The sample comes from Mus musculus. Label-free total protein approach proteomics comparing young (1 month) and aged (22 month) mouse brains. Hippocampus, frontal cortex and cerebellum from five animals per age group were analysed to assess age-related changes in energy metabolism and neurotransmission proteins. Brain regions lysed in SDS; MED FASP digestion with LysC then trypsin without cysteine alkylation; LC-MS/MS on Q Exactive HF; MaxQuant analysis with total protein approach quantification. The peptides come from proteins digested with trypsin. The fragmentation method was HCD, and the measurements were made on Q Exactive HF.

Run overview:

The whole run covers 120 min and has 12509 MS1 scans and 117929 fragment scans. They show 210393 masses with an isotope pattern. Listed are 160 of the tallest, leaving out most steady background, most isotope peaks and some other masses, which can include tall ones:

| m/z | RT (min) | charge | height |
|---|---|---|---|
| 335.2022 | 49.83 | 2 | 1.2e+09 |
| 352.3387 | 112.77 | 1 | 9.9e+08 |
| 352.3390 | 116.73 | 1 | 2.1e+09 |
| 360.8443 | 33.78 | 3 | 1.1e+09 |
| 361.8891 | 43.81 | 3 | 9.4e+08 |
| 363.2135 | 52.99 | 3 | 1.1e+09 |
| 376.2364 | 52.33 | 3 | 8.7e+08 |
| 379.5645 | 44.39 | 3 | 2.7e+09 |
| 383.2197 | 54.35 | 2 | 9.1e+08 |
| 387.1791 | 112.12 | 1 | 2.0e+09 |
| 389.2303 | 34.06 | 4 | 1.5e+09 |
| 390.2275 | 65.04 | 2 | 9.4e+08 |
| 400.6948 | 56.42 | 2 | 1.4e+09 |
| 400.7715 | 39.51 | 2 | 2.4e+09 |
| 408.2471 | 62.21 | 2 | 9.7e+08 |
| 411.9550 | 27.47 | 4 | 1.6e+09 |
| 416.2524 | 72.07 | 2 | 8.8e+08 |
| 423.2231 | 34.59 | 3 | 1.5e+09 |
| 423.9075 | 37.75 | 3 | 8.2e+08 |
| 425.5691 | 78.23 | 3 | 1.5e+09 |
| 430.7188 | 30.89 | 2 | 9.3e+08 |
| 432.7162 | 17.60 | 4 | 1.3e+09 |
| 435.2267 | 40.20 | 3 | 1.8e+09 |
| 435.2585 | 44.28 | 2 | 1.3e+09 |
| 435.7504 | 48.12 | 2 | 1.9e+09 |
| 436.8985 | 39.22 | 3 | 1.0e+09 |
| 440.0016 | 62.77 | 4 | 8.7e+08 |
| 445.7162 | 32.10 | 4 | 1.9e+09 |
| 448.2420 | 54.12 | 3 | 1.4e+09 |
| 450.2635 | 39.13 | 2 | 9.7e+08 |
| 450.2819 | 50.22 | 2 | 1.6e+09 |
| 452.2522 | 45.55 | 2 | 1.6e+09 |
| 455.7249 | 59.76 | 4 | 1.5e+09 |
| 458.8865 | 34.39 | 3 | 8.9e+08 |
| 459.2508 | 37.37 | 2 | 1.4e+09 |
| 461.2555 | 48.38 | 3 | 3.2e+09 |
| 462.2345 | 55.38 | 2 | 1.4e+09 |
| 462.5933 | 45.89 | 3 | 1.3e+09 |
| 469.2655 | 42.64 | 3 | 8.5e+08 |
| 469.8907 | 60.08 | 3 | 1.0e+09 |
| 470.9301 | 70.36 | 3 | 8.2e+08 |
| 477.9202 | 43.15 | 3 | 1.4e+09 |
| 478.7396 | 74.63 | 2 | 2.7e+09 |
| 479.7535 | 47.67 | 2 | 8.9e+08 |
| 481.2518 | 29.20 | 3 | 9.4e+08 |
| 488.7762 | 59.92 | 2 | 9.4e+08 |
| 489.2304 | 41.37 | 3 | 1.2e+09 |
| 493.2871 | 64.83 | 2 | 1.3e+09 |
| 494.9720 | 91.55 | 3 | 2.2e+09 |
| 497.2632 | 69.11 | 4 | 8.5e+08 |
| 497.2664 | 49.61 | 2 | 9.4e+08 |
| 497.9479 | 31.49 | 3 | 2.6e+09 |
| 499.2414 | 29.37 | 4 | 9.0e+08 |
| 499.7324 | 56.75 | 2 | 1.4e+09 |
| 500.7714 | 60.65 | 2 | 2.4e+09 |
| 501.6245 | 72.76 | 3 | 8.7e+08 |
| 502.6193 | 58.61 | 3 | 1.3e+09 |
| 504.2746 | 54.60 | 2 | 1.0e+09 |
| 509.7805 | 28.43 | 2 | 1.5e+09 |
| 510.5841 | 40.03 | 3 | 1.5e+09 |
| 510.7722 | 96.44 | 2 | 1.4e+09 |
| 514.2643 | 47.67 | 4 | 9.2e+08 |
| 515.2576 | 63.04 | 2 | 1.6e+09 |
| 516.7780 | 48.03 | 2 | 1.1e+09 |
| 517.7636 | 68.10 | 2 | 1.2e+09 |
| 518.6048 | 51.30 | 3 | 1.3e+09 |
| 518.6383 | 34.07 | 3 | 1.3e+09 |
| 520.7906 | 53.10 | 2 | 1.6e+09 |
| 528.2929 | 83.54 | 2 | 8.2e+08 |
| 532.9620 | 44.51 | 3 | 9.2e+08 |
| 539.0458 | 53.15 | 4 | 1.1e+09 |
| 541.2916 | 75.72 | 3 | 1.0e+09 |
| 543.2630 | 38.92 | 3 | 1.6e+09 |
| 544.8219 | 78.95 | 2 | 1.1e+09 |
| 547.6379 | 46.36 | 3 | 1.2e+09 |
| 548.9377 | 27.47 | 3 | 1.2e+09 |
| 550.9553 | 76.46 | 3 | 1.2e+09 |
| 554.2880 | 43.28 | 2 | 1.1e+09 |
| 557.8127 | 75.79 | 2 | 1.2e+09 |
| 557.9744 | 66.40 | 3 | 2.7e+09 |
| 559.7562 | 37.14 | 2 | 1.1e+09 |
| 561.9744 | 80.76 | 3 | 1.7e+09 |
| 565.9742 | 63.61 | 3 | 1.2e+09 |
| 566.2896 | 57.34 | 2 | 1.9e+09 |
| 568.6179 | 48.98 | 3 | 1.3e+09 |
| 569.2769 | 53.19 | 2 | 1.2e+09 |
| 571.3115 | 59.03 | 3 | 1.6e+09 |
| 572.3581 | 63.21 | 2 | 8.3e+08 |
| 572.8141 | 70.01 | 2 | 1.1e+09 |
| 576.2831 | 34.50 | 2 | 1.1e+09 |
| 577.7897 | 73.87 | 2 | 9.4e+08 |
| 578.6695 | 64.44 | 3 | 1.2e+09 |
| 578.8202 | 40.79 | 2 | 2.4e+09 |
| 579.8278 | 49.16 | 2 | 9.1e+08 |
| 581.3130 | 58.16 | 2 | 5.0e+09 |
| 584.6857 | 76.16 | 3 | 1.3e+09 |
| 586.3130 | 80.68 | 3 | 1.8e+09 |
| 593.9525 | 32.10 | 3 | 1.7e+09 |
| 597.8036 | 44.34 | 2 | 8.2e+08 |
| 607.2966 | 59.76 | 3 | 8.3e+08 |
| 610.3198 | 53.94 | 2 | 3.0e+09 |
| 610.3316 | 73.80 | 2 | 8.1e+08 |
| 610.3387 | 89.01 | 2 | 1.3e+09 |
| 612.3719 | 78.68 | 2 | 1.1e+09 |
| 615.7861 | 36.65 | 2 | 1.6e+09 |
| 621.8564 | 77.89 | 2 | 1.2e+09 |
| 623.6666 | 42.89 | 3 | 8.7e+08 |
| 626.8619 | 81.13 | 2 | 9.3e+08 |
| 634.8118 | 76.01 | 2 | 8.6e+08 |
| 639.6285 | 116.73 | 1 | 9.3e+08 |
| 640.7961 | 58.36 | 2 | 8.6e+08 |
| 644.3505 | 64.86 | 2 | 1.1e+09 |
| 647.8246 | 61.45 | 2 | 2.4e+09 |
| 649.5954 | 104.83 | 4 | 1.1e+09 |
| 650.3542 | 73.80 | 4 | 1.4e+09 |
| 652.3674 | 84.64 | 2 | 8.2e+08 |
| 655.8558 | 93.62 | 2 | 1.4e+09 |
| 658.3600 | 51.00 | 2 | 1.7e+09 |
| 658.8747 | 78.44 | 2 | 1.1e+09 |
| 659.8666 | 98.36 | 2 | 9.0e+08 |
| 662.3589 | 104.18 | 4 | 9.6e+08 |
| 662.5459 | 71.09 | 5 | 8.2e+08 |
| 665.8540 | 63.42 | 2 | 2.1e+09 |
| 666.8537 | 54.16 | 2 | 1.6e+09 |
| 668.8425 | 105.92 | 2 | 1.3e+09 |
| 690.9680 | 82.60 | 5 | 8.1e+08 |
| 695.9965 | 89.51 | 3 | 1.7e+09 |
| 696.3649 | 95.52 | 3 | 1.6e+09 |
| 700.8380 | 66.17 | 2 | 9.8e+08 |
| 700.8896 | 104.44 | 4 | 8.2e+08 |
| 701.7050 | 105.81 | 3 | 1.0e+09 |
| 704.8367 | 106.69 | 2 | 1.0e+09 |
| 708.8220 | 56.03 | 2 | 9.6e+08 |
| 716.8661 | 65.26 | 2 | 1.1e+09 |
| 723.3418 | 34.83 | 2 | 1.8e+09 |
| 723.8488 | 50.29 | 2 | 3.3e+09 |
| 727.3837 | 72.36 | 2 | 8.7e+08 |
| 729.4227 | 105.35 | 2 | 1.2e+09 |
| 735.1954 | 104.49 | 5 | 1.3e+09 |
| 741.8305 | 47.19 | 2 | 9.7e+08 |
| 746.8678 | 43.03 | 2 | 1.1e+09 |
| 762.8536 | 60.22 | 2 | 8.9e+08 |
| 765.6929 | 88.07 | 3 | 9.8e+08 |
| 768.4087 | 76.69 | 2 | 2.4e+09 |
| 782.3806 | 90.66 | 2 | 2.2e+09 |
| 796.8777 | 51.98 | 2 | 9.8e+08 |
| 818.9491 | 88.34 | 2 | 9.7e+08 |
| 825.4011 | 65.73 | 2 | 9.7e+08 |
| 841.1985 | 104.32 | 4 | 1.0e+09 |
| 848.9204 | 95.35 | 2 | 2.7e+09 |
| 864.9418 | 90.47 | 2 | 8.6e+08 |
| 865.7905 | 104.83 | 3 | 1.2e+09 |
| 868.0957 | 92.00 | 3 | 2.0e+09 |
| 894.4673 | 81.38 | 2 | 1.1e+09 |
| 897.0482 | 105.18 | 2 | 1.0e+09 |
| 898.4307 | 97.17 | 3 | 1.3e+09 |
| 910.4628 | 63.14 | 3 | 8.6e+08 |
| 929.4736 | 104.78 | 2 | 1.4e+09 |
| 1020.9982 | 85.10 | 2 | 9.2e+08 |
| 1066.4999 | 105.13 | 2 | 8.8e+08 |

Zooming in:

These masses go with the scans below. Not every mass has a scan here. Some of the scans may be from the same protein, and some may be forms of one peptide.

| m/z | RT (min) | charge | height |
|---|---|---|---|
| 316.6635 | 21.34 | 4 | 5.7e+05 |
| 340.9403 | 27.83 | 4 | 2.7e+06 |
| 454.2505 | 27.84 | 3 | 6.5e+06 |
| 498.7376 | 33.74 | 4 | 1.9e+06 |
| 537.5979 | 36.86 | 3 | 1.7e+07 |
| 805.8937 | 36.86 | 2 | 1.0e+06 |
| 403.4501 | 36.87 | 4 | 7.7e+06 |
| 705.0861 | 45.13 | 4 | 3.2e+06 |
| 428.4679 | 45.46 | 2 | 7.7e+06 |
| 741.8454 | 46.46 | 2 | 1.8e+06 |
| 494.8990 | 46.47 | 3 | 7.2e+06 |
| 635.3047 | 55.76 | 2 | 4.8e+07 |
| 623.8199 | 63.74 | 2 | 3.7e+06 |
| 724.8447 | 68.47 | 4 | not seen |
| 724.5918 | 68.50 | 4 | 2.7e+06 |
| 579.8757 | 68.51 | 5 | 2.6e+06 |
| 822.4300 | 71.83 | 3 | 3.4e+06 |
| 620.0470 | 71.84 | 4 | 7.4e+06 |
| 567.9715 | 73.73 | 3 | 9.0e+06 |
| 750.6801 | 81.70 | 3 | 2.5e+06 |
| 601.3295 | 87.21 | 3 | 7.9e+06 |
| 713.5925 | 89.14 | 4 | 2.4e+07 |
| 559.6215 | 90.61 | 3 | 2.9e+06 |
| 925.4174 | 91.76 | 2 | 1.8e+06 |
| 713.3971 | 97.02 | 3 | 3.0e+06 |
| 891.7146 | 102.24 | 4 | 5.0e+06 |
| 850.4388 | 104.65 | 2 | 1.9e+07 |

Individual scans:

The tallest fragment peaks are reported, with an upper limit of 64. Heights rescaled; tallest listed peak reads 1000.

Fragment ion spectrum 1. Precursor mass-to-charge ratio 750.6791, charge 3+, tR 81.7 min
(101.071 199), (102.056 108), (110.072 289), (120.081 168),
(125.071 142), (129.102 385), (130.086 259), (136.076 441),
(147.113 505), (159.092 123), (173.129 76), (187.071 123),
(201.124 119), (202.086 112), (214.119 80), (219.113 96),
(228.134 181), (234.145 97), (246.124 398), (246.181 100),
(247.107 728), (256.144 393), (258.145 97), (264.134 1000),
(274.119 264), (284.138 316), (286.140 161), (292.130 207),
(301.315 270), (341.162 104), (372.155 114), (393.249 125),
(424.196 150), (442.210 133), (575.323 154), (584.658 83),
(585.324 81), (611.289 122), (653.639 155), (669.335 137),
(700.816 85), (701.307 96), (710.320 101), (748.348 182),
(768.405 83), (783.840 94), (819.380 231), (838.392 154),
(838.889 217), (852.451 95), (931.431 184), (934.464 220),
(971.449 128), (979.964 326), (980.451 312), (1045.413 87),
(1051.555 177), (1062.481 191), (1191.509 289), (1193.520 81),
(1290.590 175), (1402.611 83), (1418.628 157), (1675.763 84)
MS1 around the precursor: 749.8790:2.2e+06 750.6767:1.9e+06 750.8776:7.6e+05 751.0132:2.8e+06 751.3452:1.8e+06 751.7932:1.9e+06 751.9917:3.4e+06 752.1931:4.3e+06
Call: QYPWGTVQVENEAHCDFVK (prob. 99%)
Explained peaks: a1 (101.071); E immonium (102.056); H immonium (110.072); F immonium (120.081); y1-H2O (129.102); y1-NH3 (130.086); Y immonium (136.076); y1 (147.113); W immonium (159.092); internal-TV-CO (173.129); internal-TV (201.124); internal-VQ (228.134); y4-NH3 2+ (246.124); y2 (246.181); internal-PW-CO (256.144); internal-GTV (258.145); a2 (264.134); b2-H2O (274.119); internal-PW (284.138); b2 (292.130); internal-PWG (341.162); b3-NH3 (372.155); y3 (393.249); internal-PWGT (442.210); y5 (611.289); y17 3+ (653.639); internal-PWGTVQ (669.335); y12-H2O 2+ (700.816); y12-NH3 2+ (701.307); y6 (748.348); y7 (819.380); y15 2+ (838.392); y15 2+ 13C (838.889); y16 2+ (931.431); y17-NH3 2+ (971.449); y17 2+ (979.964); y9 (1062.481); y10 (1191.509); y11 (1290.590); y12 (1418.628); y15 (1675.763)

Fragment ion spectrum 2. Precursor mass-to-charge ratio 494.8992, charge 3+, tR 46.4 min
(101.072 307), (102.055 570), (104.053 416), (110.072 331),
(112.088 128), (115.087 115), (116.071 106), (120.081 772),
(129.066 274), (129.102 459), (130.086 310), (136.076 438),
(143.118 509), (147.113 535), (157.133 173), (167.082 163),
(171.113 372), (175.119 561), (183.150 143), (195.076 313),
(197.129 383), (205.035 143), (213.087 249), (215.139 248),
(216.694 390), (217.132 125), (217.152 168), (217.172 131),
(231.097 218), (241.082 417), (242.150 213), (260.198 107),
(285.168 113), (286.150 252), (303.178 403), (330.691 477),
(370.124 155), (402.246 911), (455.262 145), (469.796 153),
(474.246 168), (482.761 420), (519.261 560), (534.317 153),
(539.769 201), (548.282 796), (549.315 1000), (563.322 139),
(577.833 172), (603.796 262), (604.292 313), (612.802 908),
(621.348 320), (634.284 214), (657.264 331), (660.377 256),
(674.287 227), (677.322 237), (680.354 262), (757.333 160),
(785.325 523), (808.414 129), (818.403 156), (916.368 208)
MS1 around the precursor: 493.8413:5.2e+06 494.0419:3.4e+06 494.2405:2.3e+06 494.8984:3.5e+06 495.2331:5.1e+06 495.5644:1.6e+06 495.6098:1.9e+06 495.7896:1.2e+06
Call: EEEMRQMFVQR (prob. 99%)
Explained peaks: Q immonium (101.072); a1 (102.055); M immonium (104.053); R-NH3 immonium (112.088); F immonium (120.081); y1 (175.119); a2 (231.097); b2-H2O (241.082); y2-H2O (285.168); y2-NH3 (286.150); y2 (303.178); b3-H2O (370.124); y3 (402.246); y7-NH3 2+ (474.246); y7 2+ (482.761); y8-NH3 2+ (539.769); y8 2+ (548.282); y4 (549.315); y9-H2O 2+ (603.796); y9-NH3 2+ (604.292); y9 2+ (612.802); b5-H2O (657.264); y10 2+ (677.322); y5 (680.354); b6-H2O (785.325); y6 (808.414); b7-H2O (916.368)

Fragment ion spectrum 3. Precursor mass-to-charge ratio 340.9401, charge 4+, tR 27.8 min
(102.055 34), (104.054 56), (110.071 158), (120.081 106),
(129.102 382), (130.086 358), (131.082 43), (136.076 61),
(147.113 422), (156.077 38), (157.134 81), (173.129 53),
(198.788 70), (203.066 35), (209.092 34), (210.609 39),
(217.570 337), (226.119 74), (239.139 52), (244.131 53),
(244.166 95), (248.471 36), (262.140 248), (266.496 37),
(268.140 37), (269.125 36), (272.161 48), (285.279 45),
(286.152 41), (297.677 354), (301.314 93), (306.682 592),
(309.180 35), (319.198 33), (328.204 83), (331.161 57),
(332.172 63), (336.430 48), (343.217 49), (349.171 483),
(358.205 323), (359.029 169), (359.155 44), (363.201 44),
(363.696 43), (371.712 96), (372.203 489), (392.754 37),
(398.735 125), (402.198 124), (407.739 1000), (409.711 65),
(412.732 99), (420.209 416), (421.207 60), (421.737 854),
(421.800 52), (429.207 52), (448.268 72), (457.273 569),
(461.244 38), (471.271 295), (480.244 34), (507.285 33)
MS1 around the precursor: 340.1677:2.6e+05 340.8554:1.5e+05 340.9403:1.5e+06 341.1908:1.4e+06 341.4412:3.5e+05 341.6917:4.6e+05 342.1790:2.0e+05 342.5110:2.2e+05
Call: ERLGRMVVASDK (prob. 99%)
Explained peaks: a1 (102.055); M immonium (104.054); y1-H2O (129.102); y1-NH3 (130.086); y1 (147.113); internal-SD (203.066); y4 2+ (210.609); y2-H2O (244.131); b6 3+ (248.471); y2 (262.140); b2-H2O (268.140); b2-NH3 (269.125); b2 (286.152); b5-H2O 2+ (297.677); b5 2+ (306.682); y3-H2O (331.161); y3 (349.171); b6-H2O 2+ (363.201); b6 2+ (372.203); y4-H2O (402.198); b7-H2O 2+ (412.732); y4 (420.209); b7 2+ (421.737); b8 2+ (471.271)

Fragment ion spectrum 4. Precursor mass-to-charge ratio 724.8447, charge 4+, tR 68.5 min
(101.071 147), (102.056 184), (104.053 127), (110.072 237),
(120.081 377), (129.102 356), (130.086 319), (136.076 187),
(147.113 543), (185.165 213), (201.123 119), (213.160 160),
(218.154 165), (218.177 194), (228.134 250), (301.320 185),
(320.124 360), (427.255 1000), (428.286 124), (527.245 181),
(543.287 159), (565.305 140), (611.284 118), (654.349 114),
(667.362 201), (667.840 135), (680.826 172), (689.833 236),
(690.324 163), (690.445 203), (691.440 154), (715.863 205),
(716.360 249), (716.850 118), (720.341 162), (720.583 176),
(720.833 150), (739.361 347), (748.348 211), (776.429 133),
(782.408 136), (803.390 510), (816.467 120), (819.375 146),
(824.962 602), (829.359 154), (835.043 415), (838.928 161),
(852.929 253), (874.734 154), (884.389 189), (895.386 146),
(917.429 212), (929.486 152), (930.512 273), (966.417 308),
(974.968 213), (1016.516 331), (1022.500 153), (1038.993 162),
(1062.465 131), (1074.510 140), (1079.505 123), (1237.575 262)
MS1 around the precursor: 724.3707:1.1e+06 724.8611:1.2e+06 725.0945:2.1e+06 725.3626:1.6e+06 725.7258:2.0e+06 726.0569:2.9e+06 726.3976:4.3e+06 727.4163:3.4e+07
Call: MMRARQYPWGTVQVENEAHCDFVK selected as M+1 (prob. 90%)
Explained peaks: Q immonium (101.071); E immonium (102.056); M immonium (104.053); H immonium (110.072); F immonium (120.081); y1-H2O (129.102); y1-NH3 (130.086); Y immonium (136.076); y1 (147.113); y5 (611.284); b11-H2O 2+ (680.826); b11 2+ (689.833); precursor-NH3 4+ (720.341); b12 2+ (739.361); y6 (748.348); b13 2+ (803.390); y7 (819.375); b21 3+ (835.043); b14 2+ (852.929); b17 2+ (1038.993); y9 (1062.465); b18 2+ (1074.510)

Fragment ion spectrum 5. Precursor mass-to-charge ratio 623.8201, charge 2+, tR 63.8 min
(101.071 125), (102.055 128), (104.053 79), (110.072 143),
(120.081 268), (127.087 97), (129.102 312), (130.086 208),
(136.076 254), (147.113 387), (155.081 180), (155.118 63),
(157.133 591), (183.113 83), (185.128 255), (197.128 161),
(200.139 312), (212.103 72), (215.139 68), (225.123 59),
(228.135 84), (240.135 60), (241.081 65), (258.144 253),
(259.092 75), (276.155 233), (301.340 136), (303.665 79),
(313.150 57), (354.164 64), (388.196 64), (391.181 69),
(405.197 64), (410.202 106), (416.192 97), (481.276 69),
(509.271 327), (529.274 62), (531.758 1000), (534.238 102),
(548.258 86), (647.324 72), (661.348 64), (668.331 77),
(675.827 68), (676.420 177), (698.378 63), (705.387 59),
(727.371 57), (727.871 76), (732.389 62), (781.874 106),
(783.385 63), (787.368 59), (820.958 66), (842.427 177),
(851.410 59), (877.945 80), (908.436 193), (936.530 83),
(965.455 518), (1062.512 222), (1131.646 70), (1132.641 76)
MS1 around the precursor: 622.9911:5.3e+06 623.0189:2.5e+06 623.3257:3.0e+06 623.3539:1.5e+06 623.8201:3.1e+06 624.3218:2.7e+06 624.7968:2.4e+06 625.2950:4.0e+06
Call: ALPGGGFIEEEK (prob. 99%)
Explained peaks: E immonium (102.055); F immonium (120.081); internal-PG-CO (127.087); y1-H2O (129.102); y1-NH3 (130.086); y1 (147.113); internal-PG (155.081); a2 (157.133); b2 (185.128); internal-PGG (212.103); internal-EE-H2O (241.081); y2-H2O (258.144); internal-EE (259.092); y2 (276.155); y3 (405.197); internal-PGGGF (416.192); internal-PGGGFI (529.274); y10 2+ (531.758); y4 (534.238); y5 (647.324); y7 (851.410); y8 (908.436); y9 (965.455); y10 (1062.512)

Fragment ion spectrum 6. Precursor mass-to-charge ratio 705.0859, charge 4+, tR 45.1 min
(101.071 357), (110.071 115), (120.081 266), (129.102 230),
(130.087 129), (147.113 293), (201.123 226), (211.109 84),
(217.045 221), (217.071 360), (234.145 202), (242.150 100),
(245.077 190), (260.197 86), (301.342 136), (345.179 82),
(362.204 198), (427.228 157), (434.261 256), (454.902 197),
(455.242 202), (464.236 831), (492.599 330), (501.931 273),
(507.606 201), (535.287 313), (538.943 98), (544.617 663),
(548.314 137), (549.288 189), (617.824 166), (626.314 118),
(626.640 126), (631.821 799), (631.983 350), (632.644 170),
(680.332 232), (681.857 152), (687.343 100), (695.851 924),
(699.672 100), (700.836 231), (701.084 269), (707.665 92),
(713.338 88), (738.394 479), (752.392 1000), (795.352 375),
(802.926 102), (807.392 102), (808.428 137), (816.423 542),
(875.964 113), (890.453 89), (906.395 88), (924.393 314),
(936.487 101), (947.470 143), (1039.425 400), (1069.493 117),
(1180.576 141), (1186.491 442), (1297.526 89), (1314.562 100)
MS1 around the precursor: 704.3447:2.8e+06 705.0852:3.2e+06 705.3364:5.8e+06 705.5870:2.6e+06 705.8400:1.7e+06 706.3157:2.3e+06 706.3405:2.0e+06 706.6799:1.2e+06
Call: SPSGRASTRPQHQIQFDEDMDSSLK (prob. 99%)
Explained peaks: Q immonium (101.071); H immonium (110.071); F immonium (120.081); y1-H2O (129.102); y1-NH3 (130.087); y1 (147.113); internal-SL (201.123); internal-QI (242.150); internal-DE (245.077); y2 (260.197); y4 (434.261); b13 3+ (464.236); b14 3+ (501.931); b15 3+ (544.617); y5 (549.288); b12 2+ (631.821); b17 3+ (631.983); y6 (680.332); b13-NH3 2+ (687.343); b13 2+ (695.851); precursor-NH3 4+ (700.836); precursor-NH3 4+ 13C (701.084); b19 3+ (713.338); b14 2+ (752.392); y7 (795.352); b15 2+ (816.423); y8-H2O (906.395); y8 (924.393); b17 2+ (947.470); y9 (1039.425); y10 (1186.491); y11-NH3 (1297.526); y11 (1314.562)

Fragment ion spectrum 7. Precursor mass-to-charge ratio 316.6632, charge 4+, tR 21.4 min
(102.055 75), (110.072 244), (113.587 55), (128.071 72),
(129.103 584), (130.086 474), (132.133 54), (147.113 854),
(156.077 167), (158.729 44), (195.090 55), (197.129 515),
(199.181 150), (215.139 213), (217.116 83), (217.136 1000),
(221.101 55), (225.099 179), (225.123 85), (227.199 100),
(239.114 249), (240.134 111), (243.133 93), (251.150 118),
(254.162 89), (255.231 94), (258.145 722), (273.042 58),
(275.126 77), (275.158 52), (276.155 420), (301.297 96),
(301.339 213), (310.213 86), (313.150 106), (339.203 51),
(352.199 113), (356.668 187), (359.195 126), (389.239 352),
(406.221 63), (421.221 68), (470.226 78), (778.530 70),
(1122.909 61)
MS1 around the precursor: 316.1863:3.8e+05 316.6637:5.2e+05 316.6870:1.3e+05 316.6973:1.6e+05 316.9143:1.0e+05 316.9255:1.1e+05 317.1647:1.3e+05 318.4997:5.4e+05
Call: THLSLSHEPDK (prob. 99%)
Explained peaks: E immonium (102.055); H immonium (110.072); y1-H2O (129.103); y1-NH3 (130.086); y1 (147.113); b2-H2O (221.101); b2 (239.114); y5 2+ (313.150); b3 (352.199); y6 2+ (356.668); y3 (359.195); b4-H2O (421.221); y4-H2O (470.226)

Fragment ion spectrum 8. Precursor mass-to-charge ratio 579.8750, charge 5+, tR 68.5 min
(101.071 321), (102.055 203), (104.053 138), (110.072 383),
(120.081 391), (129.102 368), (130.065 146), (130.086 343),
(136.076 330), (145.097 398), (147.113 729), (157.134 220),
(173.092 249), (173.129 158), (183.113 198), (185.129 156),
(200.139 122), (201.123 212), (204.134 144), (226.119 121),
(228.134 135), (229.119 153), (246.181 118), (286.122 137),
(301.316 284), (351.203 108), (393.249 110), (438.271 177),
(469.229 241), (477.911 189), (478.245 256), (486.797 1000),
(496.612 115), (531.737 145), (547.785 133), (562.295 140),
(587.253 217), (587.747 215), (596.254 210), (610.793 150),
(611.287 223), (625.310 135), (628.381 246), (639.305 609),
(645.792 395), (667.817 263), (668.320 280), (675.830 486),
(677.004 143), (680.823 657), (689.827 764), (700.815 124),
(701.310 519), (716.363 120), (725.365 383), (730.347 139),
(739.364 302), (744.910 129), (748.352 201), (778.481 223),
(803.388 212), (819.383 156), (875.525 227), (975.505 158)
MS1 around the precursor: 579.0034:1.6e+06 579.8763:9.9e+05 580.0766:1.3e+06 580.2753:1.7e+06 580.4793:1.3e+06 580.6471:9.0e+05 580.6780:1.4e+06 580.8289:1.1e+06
Relative to scan 1, this peptide measures about 645.32 Da heavier. Shared peaks include scan 1's y1, y2, y3, y5, y6 and y7.
Call: MMRARQYPWGTVQVENEAHCDFVK (prob. 99%)
Explained peaks: Q immonium (101.071); E immonium (102.055); M immonium (104.053); H immonium (110.072); F immonium (120.081); y1-H2O (129.102); y1-NH3 (130.086); Y immonium (136.076); y1 (147.113); internal-TV-CO (173.129); internal-TV-H2O (183.113); internal-VQ-CO (200.139); internal-TV (201.123); internal-VQ (228.134); internal-VE (229.119); y2 (246.181); y3 (393.249); b7 2+ (469.229); y9 2+ (531.737); y10-H2O 2+ (587.253); y10-NH3 2+ (587.747); y10 2+ (596.254); b9 2+ (610.793); y5 (611.287); b10 2+ (639.305); y11 2+ (645.792); b11-H2O 2+ (680.823); b11 2+ (689.827); y12-H2O 2+ (700.815); y12-NH3 2+ (701.310); b12 2+ (739.364); y6 (748.352); b13 2+ (803.388); y7 (819.383)

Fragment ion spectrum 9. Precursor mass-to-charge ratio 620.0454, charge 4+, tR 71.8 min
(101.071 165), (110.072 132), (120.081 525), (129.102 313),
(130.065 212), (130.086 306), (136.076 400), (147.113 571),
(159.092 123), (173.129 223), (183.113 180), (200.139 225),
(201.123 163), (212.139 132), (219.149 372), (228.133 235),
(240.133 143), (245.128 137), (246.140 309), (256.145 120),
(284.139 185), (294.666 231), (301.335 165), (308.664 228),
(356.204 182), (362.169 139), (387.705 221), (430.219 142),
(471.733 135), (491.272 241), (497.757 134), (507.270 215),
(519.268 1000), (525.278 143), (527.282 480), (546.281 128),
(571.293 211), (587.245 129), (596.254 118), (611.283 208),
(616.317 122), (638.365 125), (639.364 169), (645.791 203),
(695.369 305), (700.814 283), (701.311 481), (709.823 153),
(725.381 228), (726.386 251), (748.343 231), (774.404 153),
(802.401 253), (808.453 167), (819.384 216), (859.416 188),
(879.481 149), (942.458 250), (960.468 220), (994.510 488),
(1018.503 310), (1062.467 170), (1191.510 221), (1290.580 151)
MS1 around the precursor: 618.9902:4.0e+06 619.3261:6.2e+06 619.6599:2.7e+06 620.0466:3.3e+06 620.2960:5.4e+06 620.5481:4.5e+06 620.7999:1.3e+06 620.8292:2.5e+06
Relative to scan 1, this peptide measures about 227.14 Da heavier. Shared peaks include scan 1's y1, y5, y6, y7, y9, y10 and y11. Moved by the same mass: scan 1's b2 to 519.268 (b4 here).
Call: ARQYPWGTVQVENEAHCDFVK (prob. 99%)
Explained peaks: Q immonium (101.071); H immonium (110.072); F immonium (120.081); y1-H2O (129.102); y1-NH3 (130.086); Y immonium (136.076); y1 (147.113); W immonium (159.092); internal-TV-CO (173.129); internal-TV-H2O (183.113); internal-VQ-CO (200.139); internal-TV (201.123); internal-VQ (228.133); internal-PW-CO (256.145); internal-PW (284.139); b5 2+ (308.664); b3 (356.204); b7 2+ (430.219); b8-H2O 2+ (471.733); a4 (491.272); b4 (519.268); y10 2+ (596.254); y5 (611.283); b5 (616.317); y11 2+ (645.791); y12-H2O 2+ (700.814); y12-NH3 2+ (701.311); y12 2+ (709.823); y6 (748.343); a6 (774.404); b6 (802.401); y7 (819.384); b7 (859.416); b8-H2O (942.458); b8 (960.468); y9 (1062.467); y10 (1191.510); y11 (1290.580)
Likely also present: VFDAIMNFRK (2+, m/z 620.83): b3 (362.169); y5 (695.369); y6 (808.453); y7 (879.481); y8 (994.510)

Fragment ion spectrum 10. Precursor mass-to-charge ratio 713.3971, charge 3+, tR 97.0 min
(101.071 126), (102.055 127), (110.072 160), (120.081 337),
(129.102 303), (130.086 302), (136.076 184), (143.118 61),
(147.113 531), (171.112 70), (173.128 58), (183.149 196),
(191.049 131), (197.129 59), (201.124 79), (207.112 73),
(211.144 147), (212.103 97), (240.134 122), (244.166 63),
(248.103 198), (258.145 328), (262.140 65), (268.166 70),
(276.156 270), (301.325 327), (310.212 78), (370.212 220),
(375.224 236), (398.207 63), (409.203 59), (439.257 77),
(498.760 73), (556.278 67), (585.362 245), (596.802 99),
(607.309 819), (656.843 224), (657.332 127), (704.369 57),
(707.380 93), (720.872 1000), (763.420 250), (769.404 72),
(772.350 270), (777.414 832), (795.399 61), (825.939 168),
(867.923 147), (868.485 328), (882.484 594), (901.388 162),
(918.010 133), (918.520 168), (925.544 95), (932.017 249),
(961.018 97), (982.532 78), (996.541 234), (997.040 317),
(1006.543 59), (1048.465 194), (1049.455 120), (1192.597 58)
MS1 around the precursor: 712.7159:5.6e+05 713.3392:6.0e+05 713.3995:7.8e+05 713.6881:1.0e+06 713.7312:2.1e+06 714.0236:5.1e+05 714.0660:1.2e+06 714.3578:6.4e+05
Call: RSRFQFLYDVQLPIVEK (prob. 99%)
Explained peaks: Q immonium (101.071); E immonium (102.055); F immonium (120.081); y1-H2O (129.102); y1-NH3 (130.086); Y immonium (136.076); y1 (147.113); internal-LP-CO (183.149); internal-LP (211.144); y2-H2O (258.145); y2 (276.156); internal-PIV (310.212); y3 (375.224); internal-PIVE (439.257); y5 (585.362); b9 2+ (607.309); b10 2+ (656.843); b11 2+ (720.872); b12 2+ (777.414); b13 2+ (825.939); b14 2+ (882.484); b15 2+ (932.017); y16-H2O 2+ (982.532); b16 2+ (996.541); b16 2+ 13C (997.040)

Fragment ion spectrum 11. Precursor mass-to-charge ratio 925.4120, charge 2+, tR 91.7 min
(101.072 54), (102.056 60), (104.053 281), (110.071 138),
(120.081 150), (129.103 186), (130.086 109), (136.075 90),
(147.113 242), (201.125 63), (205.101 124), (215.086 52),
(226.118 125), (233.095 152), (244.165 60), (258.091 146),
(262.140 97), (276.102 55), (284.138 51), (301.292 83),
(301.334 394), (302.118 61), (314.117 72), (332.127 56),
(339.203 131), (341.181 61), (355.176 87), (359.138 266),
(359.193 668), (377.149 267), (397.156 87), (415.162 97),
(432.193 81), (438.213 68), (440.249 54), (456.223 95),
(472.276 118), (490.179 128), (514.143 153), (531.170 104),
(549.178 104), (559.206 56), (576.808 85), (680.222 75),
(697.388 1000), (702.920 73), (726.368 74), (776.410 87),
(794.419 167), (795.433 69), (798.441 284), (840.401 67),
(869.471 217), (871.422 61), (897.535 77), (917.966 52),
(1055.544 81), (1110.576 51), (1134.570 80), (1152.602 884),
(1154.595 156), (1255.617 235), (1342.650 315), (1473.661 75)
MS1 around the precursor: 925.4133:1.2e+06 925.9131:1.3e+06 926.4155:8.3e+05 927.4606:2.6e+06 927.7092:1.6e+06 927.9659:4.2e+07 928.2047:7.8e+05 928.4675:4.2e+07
Call: GSMTMSCPWATPQLPDK (prob. 90%)
Explained peaks: Q immonium (101.072); M immonium (104.053); y1-H2O (129.103); y1-NH3 (130.086); y1 (147.113); internal-MT-CO (205.101); internal-MT-H2O (215.086); internal-PQ (226.118); internal-MT (233.095); b3-H2O (258.091); y2 (262.140); b3 (276.102); internal-PW (284.138); internal-PQL (339.203); y3-H2O (341.181); internal-PWA (355.176); b4-H2O (359.138); y3 (359.193); b4 (377.149); internal-TPQL (440.249); internal-PWAT (456.223); y4 (472.276); b5-H2O (490.179); y10 2+ (576.808); b7-H2O (680.222); y6 (697.388); y7 (798.441); y8 (869.471); y9 (1055.544); y10 (1152.602); y11 (1255.617); y12 (1342.650)

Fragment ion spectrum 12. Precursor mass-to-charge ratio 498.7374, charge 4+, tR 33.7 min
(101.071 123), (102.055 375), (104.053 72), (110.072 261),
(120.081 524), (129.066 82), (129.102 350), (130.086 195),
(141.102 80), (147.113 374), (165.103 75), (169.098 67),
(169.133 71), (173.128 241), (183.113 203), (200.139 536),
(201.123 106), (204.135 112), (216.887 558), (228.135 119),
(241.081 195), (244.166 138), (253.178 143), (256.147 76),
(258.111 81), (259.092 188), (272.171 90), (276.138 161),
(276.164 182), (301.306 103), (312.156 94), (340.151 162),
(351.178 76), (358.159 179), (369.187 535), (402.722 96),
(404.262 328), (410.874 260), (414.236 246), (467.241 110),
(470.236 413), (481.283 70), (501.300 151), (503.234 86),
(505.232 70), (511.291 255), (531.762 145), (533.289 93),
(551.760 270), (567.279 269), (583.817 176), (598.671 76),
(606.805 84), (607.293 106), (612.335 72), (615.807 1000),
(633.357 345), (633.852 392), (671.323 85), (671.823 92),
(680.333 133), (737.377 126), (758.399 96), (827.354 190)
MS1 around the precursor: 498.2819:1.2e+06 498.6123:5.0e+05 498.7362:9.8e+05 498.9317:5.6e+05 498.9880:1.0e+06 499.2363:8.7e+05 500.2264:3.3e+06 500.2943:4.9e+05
Call: EEVFQEPAEEERDTRK (prob. 99%)
Explained peaks: Q immonium (101.071); a1 (102.055); F immonium (120.081); y1-H2O (129.102); y1-NH3 (130.086); y1 (147.113); b2-H2O (241.081); b2 (259.092); b3-H2O (340.151); b3 (358.159); y6 2+ (402.722); y3 (404.262); y10 3+ (410.874); y7 2+ (467.241); b4 (505.232); y8 2+ (531.762); y9 2+ (567.279); y10-H2O 2+ (606.805); y10-NH3 2+ (607.293); y10 2+ (615.807); y11-H2O 2+ (671.323); y11-NH3 2+ (671.823); y11 2+ (680.333)
Likely also present: KGEVPPEEQGPSIK (3+, m/z 498.93): b4 (414.236); y5 (501.300); b5 (511.291); y7 (758.399)

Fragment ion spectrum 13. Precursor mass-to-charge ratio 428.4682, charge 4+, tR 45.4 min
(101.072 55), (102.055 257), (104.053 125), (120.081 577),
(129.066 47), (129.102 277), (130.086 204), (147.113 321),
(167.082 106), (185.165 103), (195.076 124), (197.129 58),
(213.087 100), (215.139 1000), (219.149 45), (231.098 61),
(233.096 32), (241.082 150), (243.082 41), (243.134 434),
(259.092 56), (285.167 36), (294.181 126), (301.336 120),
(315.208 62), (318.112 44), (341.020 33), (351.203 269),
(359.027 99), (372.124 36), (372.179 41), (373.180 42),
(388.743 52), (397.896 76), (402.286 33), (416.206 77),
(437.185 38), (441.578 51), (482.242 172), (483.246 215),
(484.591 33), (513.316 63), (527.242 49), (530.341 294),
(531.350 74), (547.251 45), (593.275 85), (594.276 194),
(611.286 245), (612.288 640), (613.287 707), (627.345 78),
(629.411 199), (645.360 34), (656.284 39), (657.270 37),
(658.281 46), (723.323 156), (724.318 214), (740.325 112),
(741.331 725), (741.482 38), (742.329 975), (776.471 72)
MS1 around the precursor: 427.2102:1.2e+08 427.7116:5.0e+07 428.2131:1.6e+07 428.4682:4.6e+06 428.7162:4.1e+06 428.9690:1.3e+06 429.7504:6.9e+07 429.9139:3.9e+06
Call: EEEMRQMFVQRVK selected as M+1 (prob. 99%)
Explained peaks: Q immonium (101.072); a1 (102.055); M immonium (104.053); F immonium (120.081); y1-H2O (129.102); y1-NH3 (130.086); y1 (147.113); a2 (231.098); b2-H2O (241.082); b2 (259.092); y5 2+ (315.208); y6 2+ (388.743); y9 3+ (397.896); y3 (402.286); internal-MRQ (416.206); y10 3+ (441.578); y11 3+ (484.591); y4-NH3 (513.316); y4 (530.341); internal-MRQM (547.251); y5 (629.411); b5-H2O (657.270); y6 (776.471)

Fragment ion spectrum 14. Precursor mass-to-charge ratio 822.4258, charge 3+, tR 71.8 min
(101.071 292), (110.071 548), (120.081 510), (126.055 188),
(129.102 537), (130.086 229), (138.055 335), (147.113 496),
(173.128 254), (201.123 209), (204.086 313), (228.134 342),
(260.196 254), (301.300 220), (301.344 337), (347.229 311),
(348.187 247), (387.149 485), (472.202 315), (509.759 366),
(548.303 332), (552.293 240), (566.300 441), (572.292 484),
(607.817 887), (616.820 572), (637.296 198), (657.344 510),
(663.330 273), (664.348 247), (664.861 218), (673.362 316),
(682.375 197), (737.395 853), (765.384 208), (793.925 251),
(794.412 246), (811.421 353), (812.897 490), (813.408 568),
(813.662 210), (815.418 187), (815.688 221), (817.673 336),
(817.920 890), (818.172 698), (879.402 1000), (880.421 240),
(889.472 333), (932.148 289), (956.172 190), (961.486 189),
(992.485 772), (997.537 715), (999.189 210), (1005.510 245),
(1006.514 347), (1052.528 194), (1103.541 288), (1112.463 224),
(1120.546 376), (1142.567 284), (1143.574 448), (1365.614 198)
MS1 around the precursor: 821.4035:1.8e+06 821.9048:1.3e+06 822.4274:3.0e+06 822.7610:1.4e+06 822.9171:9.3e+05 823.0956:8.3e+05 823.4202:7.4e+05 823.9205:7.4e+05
Call: INEDPRVHGLTLQISEDSLSNK (prob. 99%)
Explained peaks: Q immonium (101.071); H immonium (110.071); y1-H2O (129.102); y1-NH3 (130.086); y1 (147.113); internal-IS-CO (173.128); internal-IS (201.123); b2 (228.134); y3 (348.187); b4 (472.202); b9 2+ (509.759); y5 (548.303); b10 2+ (566.300); b11-H2O 2+ (607.817); b11 2+ (616.820); y6 (663.330); b12 2+ (673.362); b13 2+ (737.395); b14 2+ (793.925); y8 (879.402); b8 (961.486); y9 (992.485); y18 2+ (997.537); y10 (1120.546)

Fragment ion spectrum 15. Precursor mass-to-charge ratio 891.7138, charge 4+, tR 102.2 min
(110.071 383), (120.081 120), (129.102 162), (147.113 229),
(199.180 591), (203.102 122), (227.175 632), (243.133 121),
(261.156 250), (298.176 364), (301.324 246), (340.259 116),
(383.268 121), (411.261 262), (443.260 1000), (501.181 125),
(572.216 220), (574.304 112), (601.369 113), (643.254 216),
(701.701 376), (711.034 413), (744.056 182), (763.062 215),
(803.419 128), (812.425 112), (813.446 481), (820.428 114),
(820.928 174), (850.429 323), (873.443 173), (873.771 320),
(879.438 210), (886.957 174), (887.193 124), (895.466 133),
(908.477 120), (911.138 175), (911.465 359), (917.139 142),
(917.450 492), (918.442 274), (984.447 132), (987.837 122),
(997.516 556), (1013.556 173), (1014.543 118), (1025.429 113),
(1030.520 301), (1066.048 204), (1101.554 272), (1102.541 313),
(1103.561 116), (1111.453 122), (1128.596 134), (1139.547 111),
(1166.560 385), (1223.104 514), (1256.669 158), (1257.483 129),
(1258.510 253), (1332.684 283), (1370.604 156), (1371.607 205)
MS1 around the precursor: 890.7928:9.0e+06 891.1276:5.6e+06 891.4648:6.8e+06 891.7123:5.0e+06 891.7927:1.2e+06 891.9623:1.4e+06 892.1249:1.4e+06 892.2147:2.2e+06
Call: AAADIARQVGEDCRTVPLAGHVGFDSLPDQLVNK selected as M+1 (prob. 60%)
Explained peaks: H immonium (110.071); F immonium (120.081); y1-H2O (129.102); y1 (147.113); y2 (261.156); internal-TVP (298.176); internal-TVPL (411.261); y5 (601.369); b24 3+ (812.425); y7 (813.446); precursor-H2O 4+ (886.957); precursor-NH3 4+ (887.193); b27 3+ (917.450); y9 (1013.556); b32 3+ (1101.554); y10 (1128.596); y12 (1332.684)

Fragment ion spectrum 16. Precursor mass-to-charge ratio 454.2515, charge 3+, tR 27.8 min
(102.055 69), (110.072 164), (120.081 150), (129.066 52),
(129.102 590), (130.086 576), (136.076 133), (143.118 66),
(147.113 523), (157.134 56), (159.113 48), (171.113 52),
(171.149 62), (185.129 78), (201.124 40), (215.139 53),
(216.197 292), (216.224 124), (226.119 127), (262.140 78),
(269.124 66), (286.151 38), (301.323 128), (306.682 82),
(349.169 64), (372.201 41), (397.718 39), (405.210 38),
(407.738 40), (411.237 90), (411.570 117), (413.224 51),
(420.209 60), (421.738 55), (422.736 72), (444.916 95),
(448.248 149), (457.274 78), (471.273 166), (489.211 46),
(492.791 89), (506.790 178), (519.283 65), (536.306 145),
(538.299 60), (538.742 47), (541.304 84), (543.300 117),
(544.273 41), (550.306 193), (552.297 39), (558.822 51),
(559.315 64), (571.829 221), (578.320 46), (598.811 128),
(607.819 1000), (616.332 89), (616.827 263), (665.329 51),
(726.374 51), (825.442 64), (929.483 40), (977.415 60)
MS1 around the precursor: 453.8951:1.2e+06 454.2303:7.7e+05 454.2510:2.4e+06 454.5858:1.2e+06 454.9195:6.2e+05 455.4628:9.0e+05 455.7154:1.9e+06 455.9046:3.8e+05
Same neutral mass as scan 3, at another charge and at about the same time. Recurring here: that scan's b5 2+, b6 2+, b7 2+, b8 2+, y1, y2, y3 and y4.
Call: ERLGRMVVASDK (prob. 99%)
Explained peaks: a1 (102.055); y1-H2O (129.102); y1-NH3 (130.086); internal-LG-CO (143.118); y1 (147.113); internal-LG (171.113); y2 (262.140); b2-NH3 (269.124); b2 (286.151); b5 2+ (306.682); y3 (349.169); b6 2+ (372.201); y11 3+ (411.237); y11 3+ 13C (411.570); b7-NH3 2+ (413.224); y4 (420.209); b7 2+ (421.738); precursor-H2O 3+ (448.248); b8 2+ (471.273); b9 2+ (506.790); y5 (519.283); y10 2+ (538.299); b10-H2O 2+ (541.304); b10 2+ (550.306); b11-H2O 2+ (598.811); b11 2+ (607.819); b6-NH3 (726.374); b7-NH3 (825.442)

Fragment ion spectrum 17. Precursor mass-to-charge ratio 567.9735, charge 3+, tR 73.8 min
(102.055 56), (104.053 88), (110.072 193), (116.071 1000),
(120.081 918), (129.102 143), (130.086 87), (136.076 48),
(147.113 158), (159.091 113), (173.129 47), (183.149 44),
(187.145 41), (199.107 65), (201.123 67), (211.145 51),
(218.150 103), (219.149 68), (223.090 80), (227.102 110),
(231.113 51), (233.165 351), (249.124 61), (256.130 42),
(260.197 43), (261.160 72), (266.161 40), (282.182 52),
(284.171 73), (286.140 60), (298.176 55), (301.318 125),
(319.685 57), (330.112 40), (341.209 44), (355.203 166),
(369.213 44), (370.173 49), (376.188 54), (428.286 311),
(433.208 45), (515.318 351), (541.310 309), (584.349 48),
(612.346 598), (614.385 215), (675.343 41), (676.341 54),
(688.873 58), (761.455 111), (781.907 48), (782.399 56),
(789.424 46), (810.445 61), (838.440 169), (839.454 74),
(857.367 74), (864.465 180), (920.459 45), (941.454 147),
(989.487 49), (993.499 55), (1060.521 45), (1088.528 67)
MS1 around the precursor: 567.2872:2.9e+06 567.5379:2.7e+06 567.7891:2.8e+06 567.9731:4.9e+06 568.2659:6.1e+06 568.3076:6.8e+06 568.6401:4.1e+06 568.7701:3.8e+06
Call: LVRGDAPECFVSPLAK (prob. 99%)
Explained peaks: E immonium (102.055); F immonium (120.081); y1-H2O (129.102); y1-NH3 (130.086); y1 (147.113); internal-PL-CO (183.149); internal-PE-CO (199.107); y2-NH3 (201.123); internal-PL (211.145); y2 (218.150); internal-PE (227.102); internal-PLA (282.182); internal-SPL (298.176); internal-PEC (330.112); b7 2+ (355.203); internal-SPLA (369.213); y4 (428.286); y5 (515.318); b5 (541.310); a6 (584.349); b6 (612.346); y6 (614.385); y7 (761.455); a8 (810.445); b8 (838.440); y8 (864.465); b9 (941.454); y9 (993.499); a10 (1060.521); b10 (1088.528)

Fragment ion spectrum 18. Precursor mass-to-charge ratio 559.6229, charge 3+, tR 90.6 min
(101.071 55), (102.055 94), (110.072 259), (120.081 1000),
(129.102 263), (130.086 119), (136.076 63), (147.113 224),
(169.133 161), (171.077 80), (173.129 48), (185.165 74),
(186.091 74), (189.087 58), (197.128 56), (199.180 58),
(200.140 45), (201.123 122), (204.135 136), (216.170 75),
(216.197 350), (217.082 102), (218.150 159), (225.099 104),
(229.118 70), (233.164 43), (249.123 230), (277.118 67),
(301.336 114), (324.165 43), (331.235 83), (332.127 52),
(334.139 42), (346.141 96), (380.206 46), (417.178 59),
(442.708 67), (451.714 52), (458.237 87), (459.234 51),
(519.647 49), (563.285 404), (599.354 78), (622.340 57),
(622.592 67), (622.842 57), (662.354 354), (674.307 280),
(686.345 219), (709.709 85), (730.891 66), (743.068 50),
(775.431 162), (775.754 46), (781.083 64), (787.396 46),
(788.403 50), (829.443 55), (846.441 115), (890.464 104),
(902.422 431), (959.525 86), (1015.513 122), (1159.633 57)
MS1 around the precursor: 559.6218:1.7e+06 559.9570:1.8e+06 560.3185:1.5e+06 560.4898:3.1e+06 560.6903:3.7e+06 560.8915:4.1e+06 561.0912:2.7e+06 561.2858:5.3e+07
Call: TDTRAEIDLVCELAK (prob. 99%)
Explained peaks: E immonium (102.055); y1-H2O (129.102); y1-NH3 (130.086); y1 (147.113); a2 (189.087); y2-H2O (200.140); y2-NH3 (201.123); b2 (217.082); y2 (218.150); y3 (331.235); internal-VCE (332.127); internal-CEL (346.141); internal-CELA (417.178); b8-H2O 2+ (442.708); b8 2+ (451.714); internal-TRAE (458.237); y5 (563.285); y6 (662.354); b6 (674.307); y13 2+ (730.891); y7 (775.431); b7 (787.396); y14 2+ (788.403); y8 (890.464); b8 (902.422); b9 (1015.513)

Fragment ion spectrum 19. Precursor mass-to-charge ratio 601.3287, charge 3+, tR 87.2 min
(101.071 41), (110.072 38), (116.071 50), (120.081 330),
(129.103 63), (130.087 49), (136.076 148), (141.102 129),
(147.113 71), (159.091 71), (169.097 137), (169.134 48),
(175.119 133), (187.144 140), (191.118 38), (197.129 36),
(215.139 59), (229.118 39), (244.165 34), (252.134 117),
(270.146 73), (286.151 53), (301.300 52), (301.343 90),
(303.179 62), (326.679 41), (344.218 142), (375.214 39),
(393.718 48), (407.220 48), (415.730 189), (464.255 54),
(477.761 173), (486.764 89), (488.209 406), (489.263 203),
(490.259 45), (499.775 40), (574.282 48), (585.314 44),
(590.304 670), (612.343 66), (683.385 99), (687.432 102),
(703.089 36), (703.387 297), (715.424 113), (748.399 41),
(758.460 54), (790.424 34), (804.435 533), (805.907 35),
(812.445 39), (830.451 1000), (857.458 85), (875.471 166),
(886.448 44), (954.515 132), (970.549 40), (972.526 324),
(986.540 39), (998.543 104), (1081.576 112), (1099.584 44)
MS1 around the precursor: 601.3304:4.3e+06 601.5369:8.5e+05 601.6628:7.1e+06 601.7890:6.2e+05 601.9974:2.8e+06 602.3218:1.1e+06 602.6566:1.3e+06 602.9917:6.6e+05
Call: FARLNIDPATITWQR (prob. 99%)
Explained peaks: Q immonium (101.071); F immonium (120.081); internal-PA-CO (141.102); W immonium (159.091); internal-PA (169.097); y1 (175.119); internal-TI-CO (187.144); a2 (191.118); internal-TI-H2O (197.129); internal-TI (215.139); internal-ID (229.118); internal-PAT-H2O (252.134); internal-PAT (270.146); y2-NH3 (286.151); y2 (303.179); b3 (375.214); y6-H2O 2+ (393.718); b7-NH3 2+ (407.220); b7 2+ (415.730); b8 2+ (464.255); y8-H2O 2+ (477.761); y8 2+ (486.764); b9 2+ (499.775); b5-NH3 (585.314); y4 (590.304); a6 (687.432); y5 (703.387); b6 (715.424); y6 (804.435); b7-H2O (812.445); b7 (830.451); y7-H2O (857.458); y7 (875.471); y8-H2O (954.515); a9 (970.549); y8 (972.526); b9 (998.543); b10-H2O (1081.576); b10 (1099.584)

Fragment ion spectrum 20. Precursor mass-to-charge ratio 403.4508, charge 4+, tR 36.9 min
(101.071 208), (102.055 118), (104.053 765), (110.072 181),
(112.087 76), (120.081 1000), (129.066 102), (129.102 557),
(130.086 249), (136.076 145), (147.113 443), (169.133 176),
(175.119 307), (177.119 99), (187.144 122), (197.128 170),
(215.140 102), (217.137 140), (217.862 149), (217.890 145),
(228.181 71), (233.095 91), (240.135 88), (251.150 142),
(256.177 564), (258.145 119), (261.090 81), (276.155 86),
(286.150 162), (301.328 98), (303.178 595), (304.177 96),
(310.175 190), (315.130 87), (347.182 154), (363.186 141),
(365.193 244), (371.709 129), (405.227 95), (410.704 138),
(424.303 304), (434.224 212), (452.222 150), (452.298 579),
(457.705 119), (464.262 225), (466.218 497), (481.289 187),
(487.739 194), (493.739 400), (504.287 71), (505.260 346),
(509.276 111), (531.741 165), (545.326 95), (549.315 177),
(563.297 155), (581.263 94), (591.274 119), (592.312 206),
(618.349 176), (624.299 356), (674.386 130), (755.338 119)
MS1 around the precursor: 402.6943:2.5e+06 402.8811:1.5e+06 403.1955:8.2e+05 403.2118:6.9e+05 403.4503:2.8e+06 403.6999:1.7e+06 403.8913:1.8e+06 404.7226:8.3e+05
Relative to scan 2, the neutral mass is about 128.10 Da heavier. The peaks in common include that scan's y1, y2 and y4.
Call: KEEEMRQMFVQR (prob. 90%)
Explained peaks: Q immonium (101.071); E immonium (102.055); M immonium (104.053); R-NH3 immonium (112.087); F immonium (120.081); y1 (175.119); b2-H2O (240.135); b2 (258.145); y2-NH3 (286.150); y2 (303.178); b5-H2O 2+ (315.130); b7-NH3 2+ (457.705); b7 2+ (466.218); b8 2+ (531.741); y4 (549.315)
Likely also present: HLNVQIAASEK (3+, m/z 403.89): y1 (147.113); b2 (251.150); y2 (276.155); y3 (363.186); b3 (365.193); y4 (434.224); b4 (464.262); y5 (505.260); y6 (618.349)

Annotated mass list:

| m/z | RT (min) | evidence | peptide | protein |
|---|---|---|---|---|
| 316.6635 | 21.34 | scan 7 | THLSLSHEPDK | Mthfd1l |
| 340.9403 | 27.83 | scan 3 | ERLGRMVVASDK | Mthfd1l |
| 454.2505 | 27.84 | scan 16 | ERLGRMVVASDK | Mthfd1l |
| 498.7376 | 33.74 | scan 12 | EEVFQEPAEEERDTRK | Rbm27 |
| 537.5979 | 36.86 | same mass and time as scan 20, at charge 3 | KEEEMRQMFVQR | Septin6 |
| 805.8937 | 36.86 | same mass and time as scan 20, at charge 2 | KEEEMRQMFVQR | Septin6 |
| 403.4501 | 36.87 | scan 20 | KEEEMRQMFVQR | Septin6 |
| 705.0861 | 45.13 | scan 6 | SPSGRASTRPQHQIQFDEDMDSSLK | Mrps31 |
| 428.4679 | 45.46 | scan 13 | EEEMRQMFVQRVK selected as M+1 | Septin6 |
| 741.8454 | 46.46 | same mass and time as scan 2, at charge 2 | EEEMRQMFVQR | Septin6 |
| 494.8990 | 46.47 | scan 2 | EEEMRQMFVQR | Septin6 |
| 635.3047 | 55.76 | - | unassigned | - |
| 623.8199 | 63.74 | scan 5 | ALPGGGFIEEEK | Rbm27 |
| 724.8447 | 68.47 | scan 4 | MMRARQYPWGTVQVENEAHCDFVK selected as M+1 | Septin6 |
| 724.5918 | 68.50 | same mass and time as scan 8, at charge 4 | MMRARQYPWGTVQVENEAHCDFVK | Septin6 |
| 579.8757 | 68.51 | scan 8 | MMRARQYPWGTVQVENEAHCDFVK | Septin6 |
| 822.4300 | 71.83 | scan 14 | INEDPRVHGLTLQISEDSLSNK | Mthfd1l |
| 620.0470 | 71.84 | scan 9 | ARQYPWGTVQVENEAHCDFVK | Septin6 |
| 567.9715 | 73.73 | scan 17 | LVRGDAPECFVSPLAK | Mthfd1l |
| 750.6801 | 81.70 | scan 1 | QYPWGTVQVENEAHCDFVK | Septin6 |
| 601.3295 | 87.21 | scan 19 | FARLNIDPATITWQR | Mthfd1l |
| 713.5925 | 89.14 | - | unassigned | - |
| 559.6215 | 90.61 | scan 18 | TDTRAEIDLVCELAK | Mthfd1l |
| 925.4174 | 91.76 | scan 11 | GSMTMSCPWATPQLPDK | Mthfd1l |
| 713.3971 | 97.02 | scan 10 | RSRFQFLYDVQLPIVEK | Mthfd1l |
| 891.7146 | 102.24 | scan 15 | AAADIARQVGEDCRTVPLAGHVGFDSLPDQLVNK selected as M+1 (uncertain) | Septin6, if the peptide is right |
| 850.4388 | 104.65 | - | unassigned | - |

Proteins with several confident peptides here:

- Scans 1, 2, 4, 8, 9, 13 and 20: 6 peptides of Septin-6 (Septin6, Q9R1T4). These scans cover residues 250-273 and 338-351 of its 434 residues. Scan 15 may belong here too.
- Scans 3, 7, 10, 11, 14, 16, 17, 18 and 19: 8 peptides of Monofunctional C1-tetrahydrofolate synthase, mitochondrial (Mthfd1l, Q3V3R1). These scans cover residues 146-167, 189-204, 243-259, 560-574, 626-637, 803-817, 851-867 and 909-919 of its 977 residues.
- Scans 5 and 12: 2 peptides of RNA-binding protein 27 (Rbm27, Q5SFM8). These scans cover residues 100-115 and 977-988 of its 1060 residues.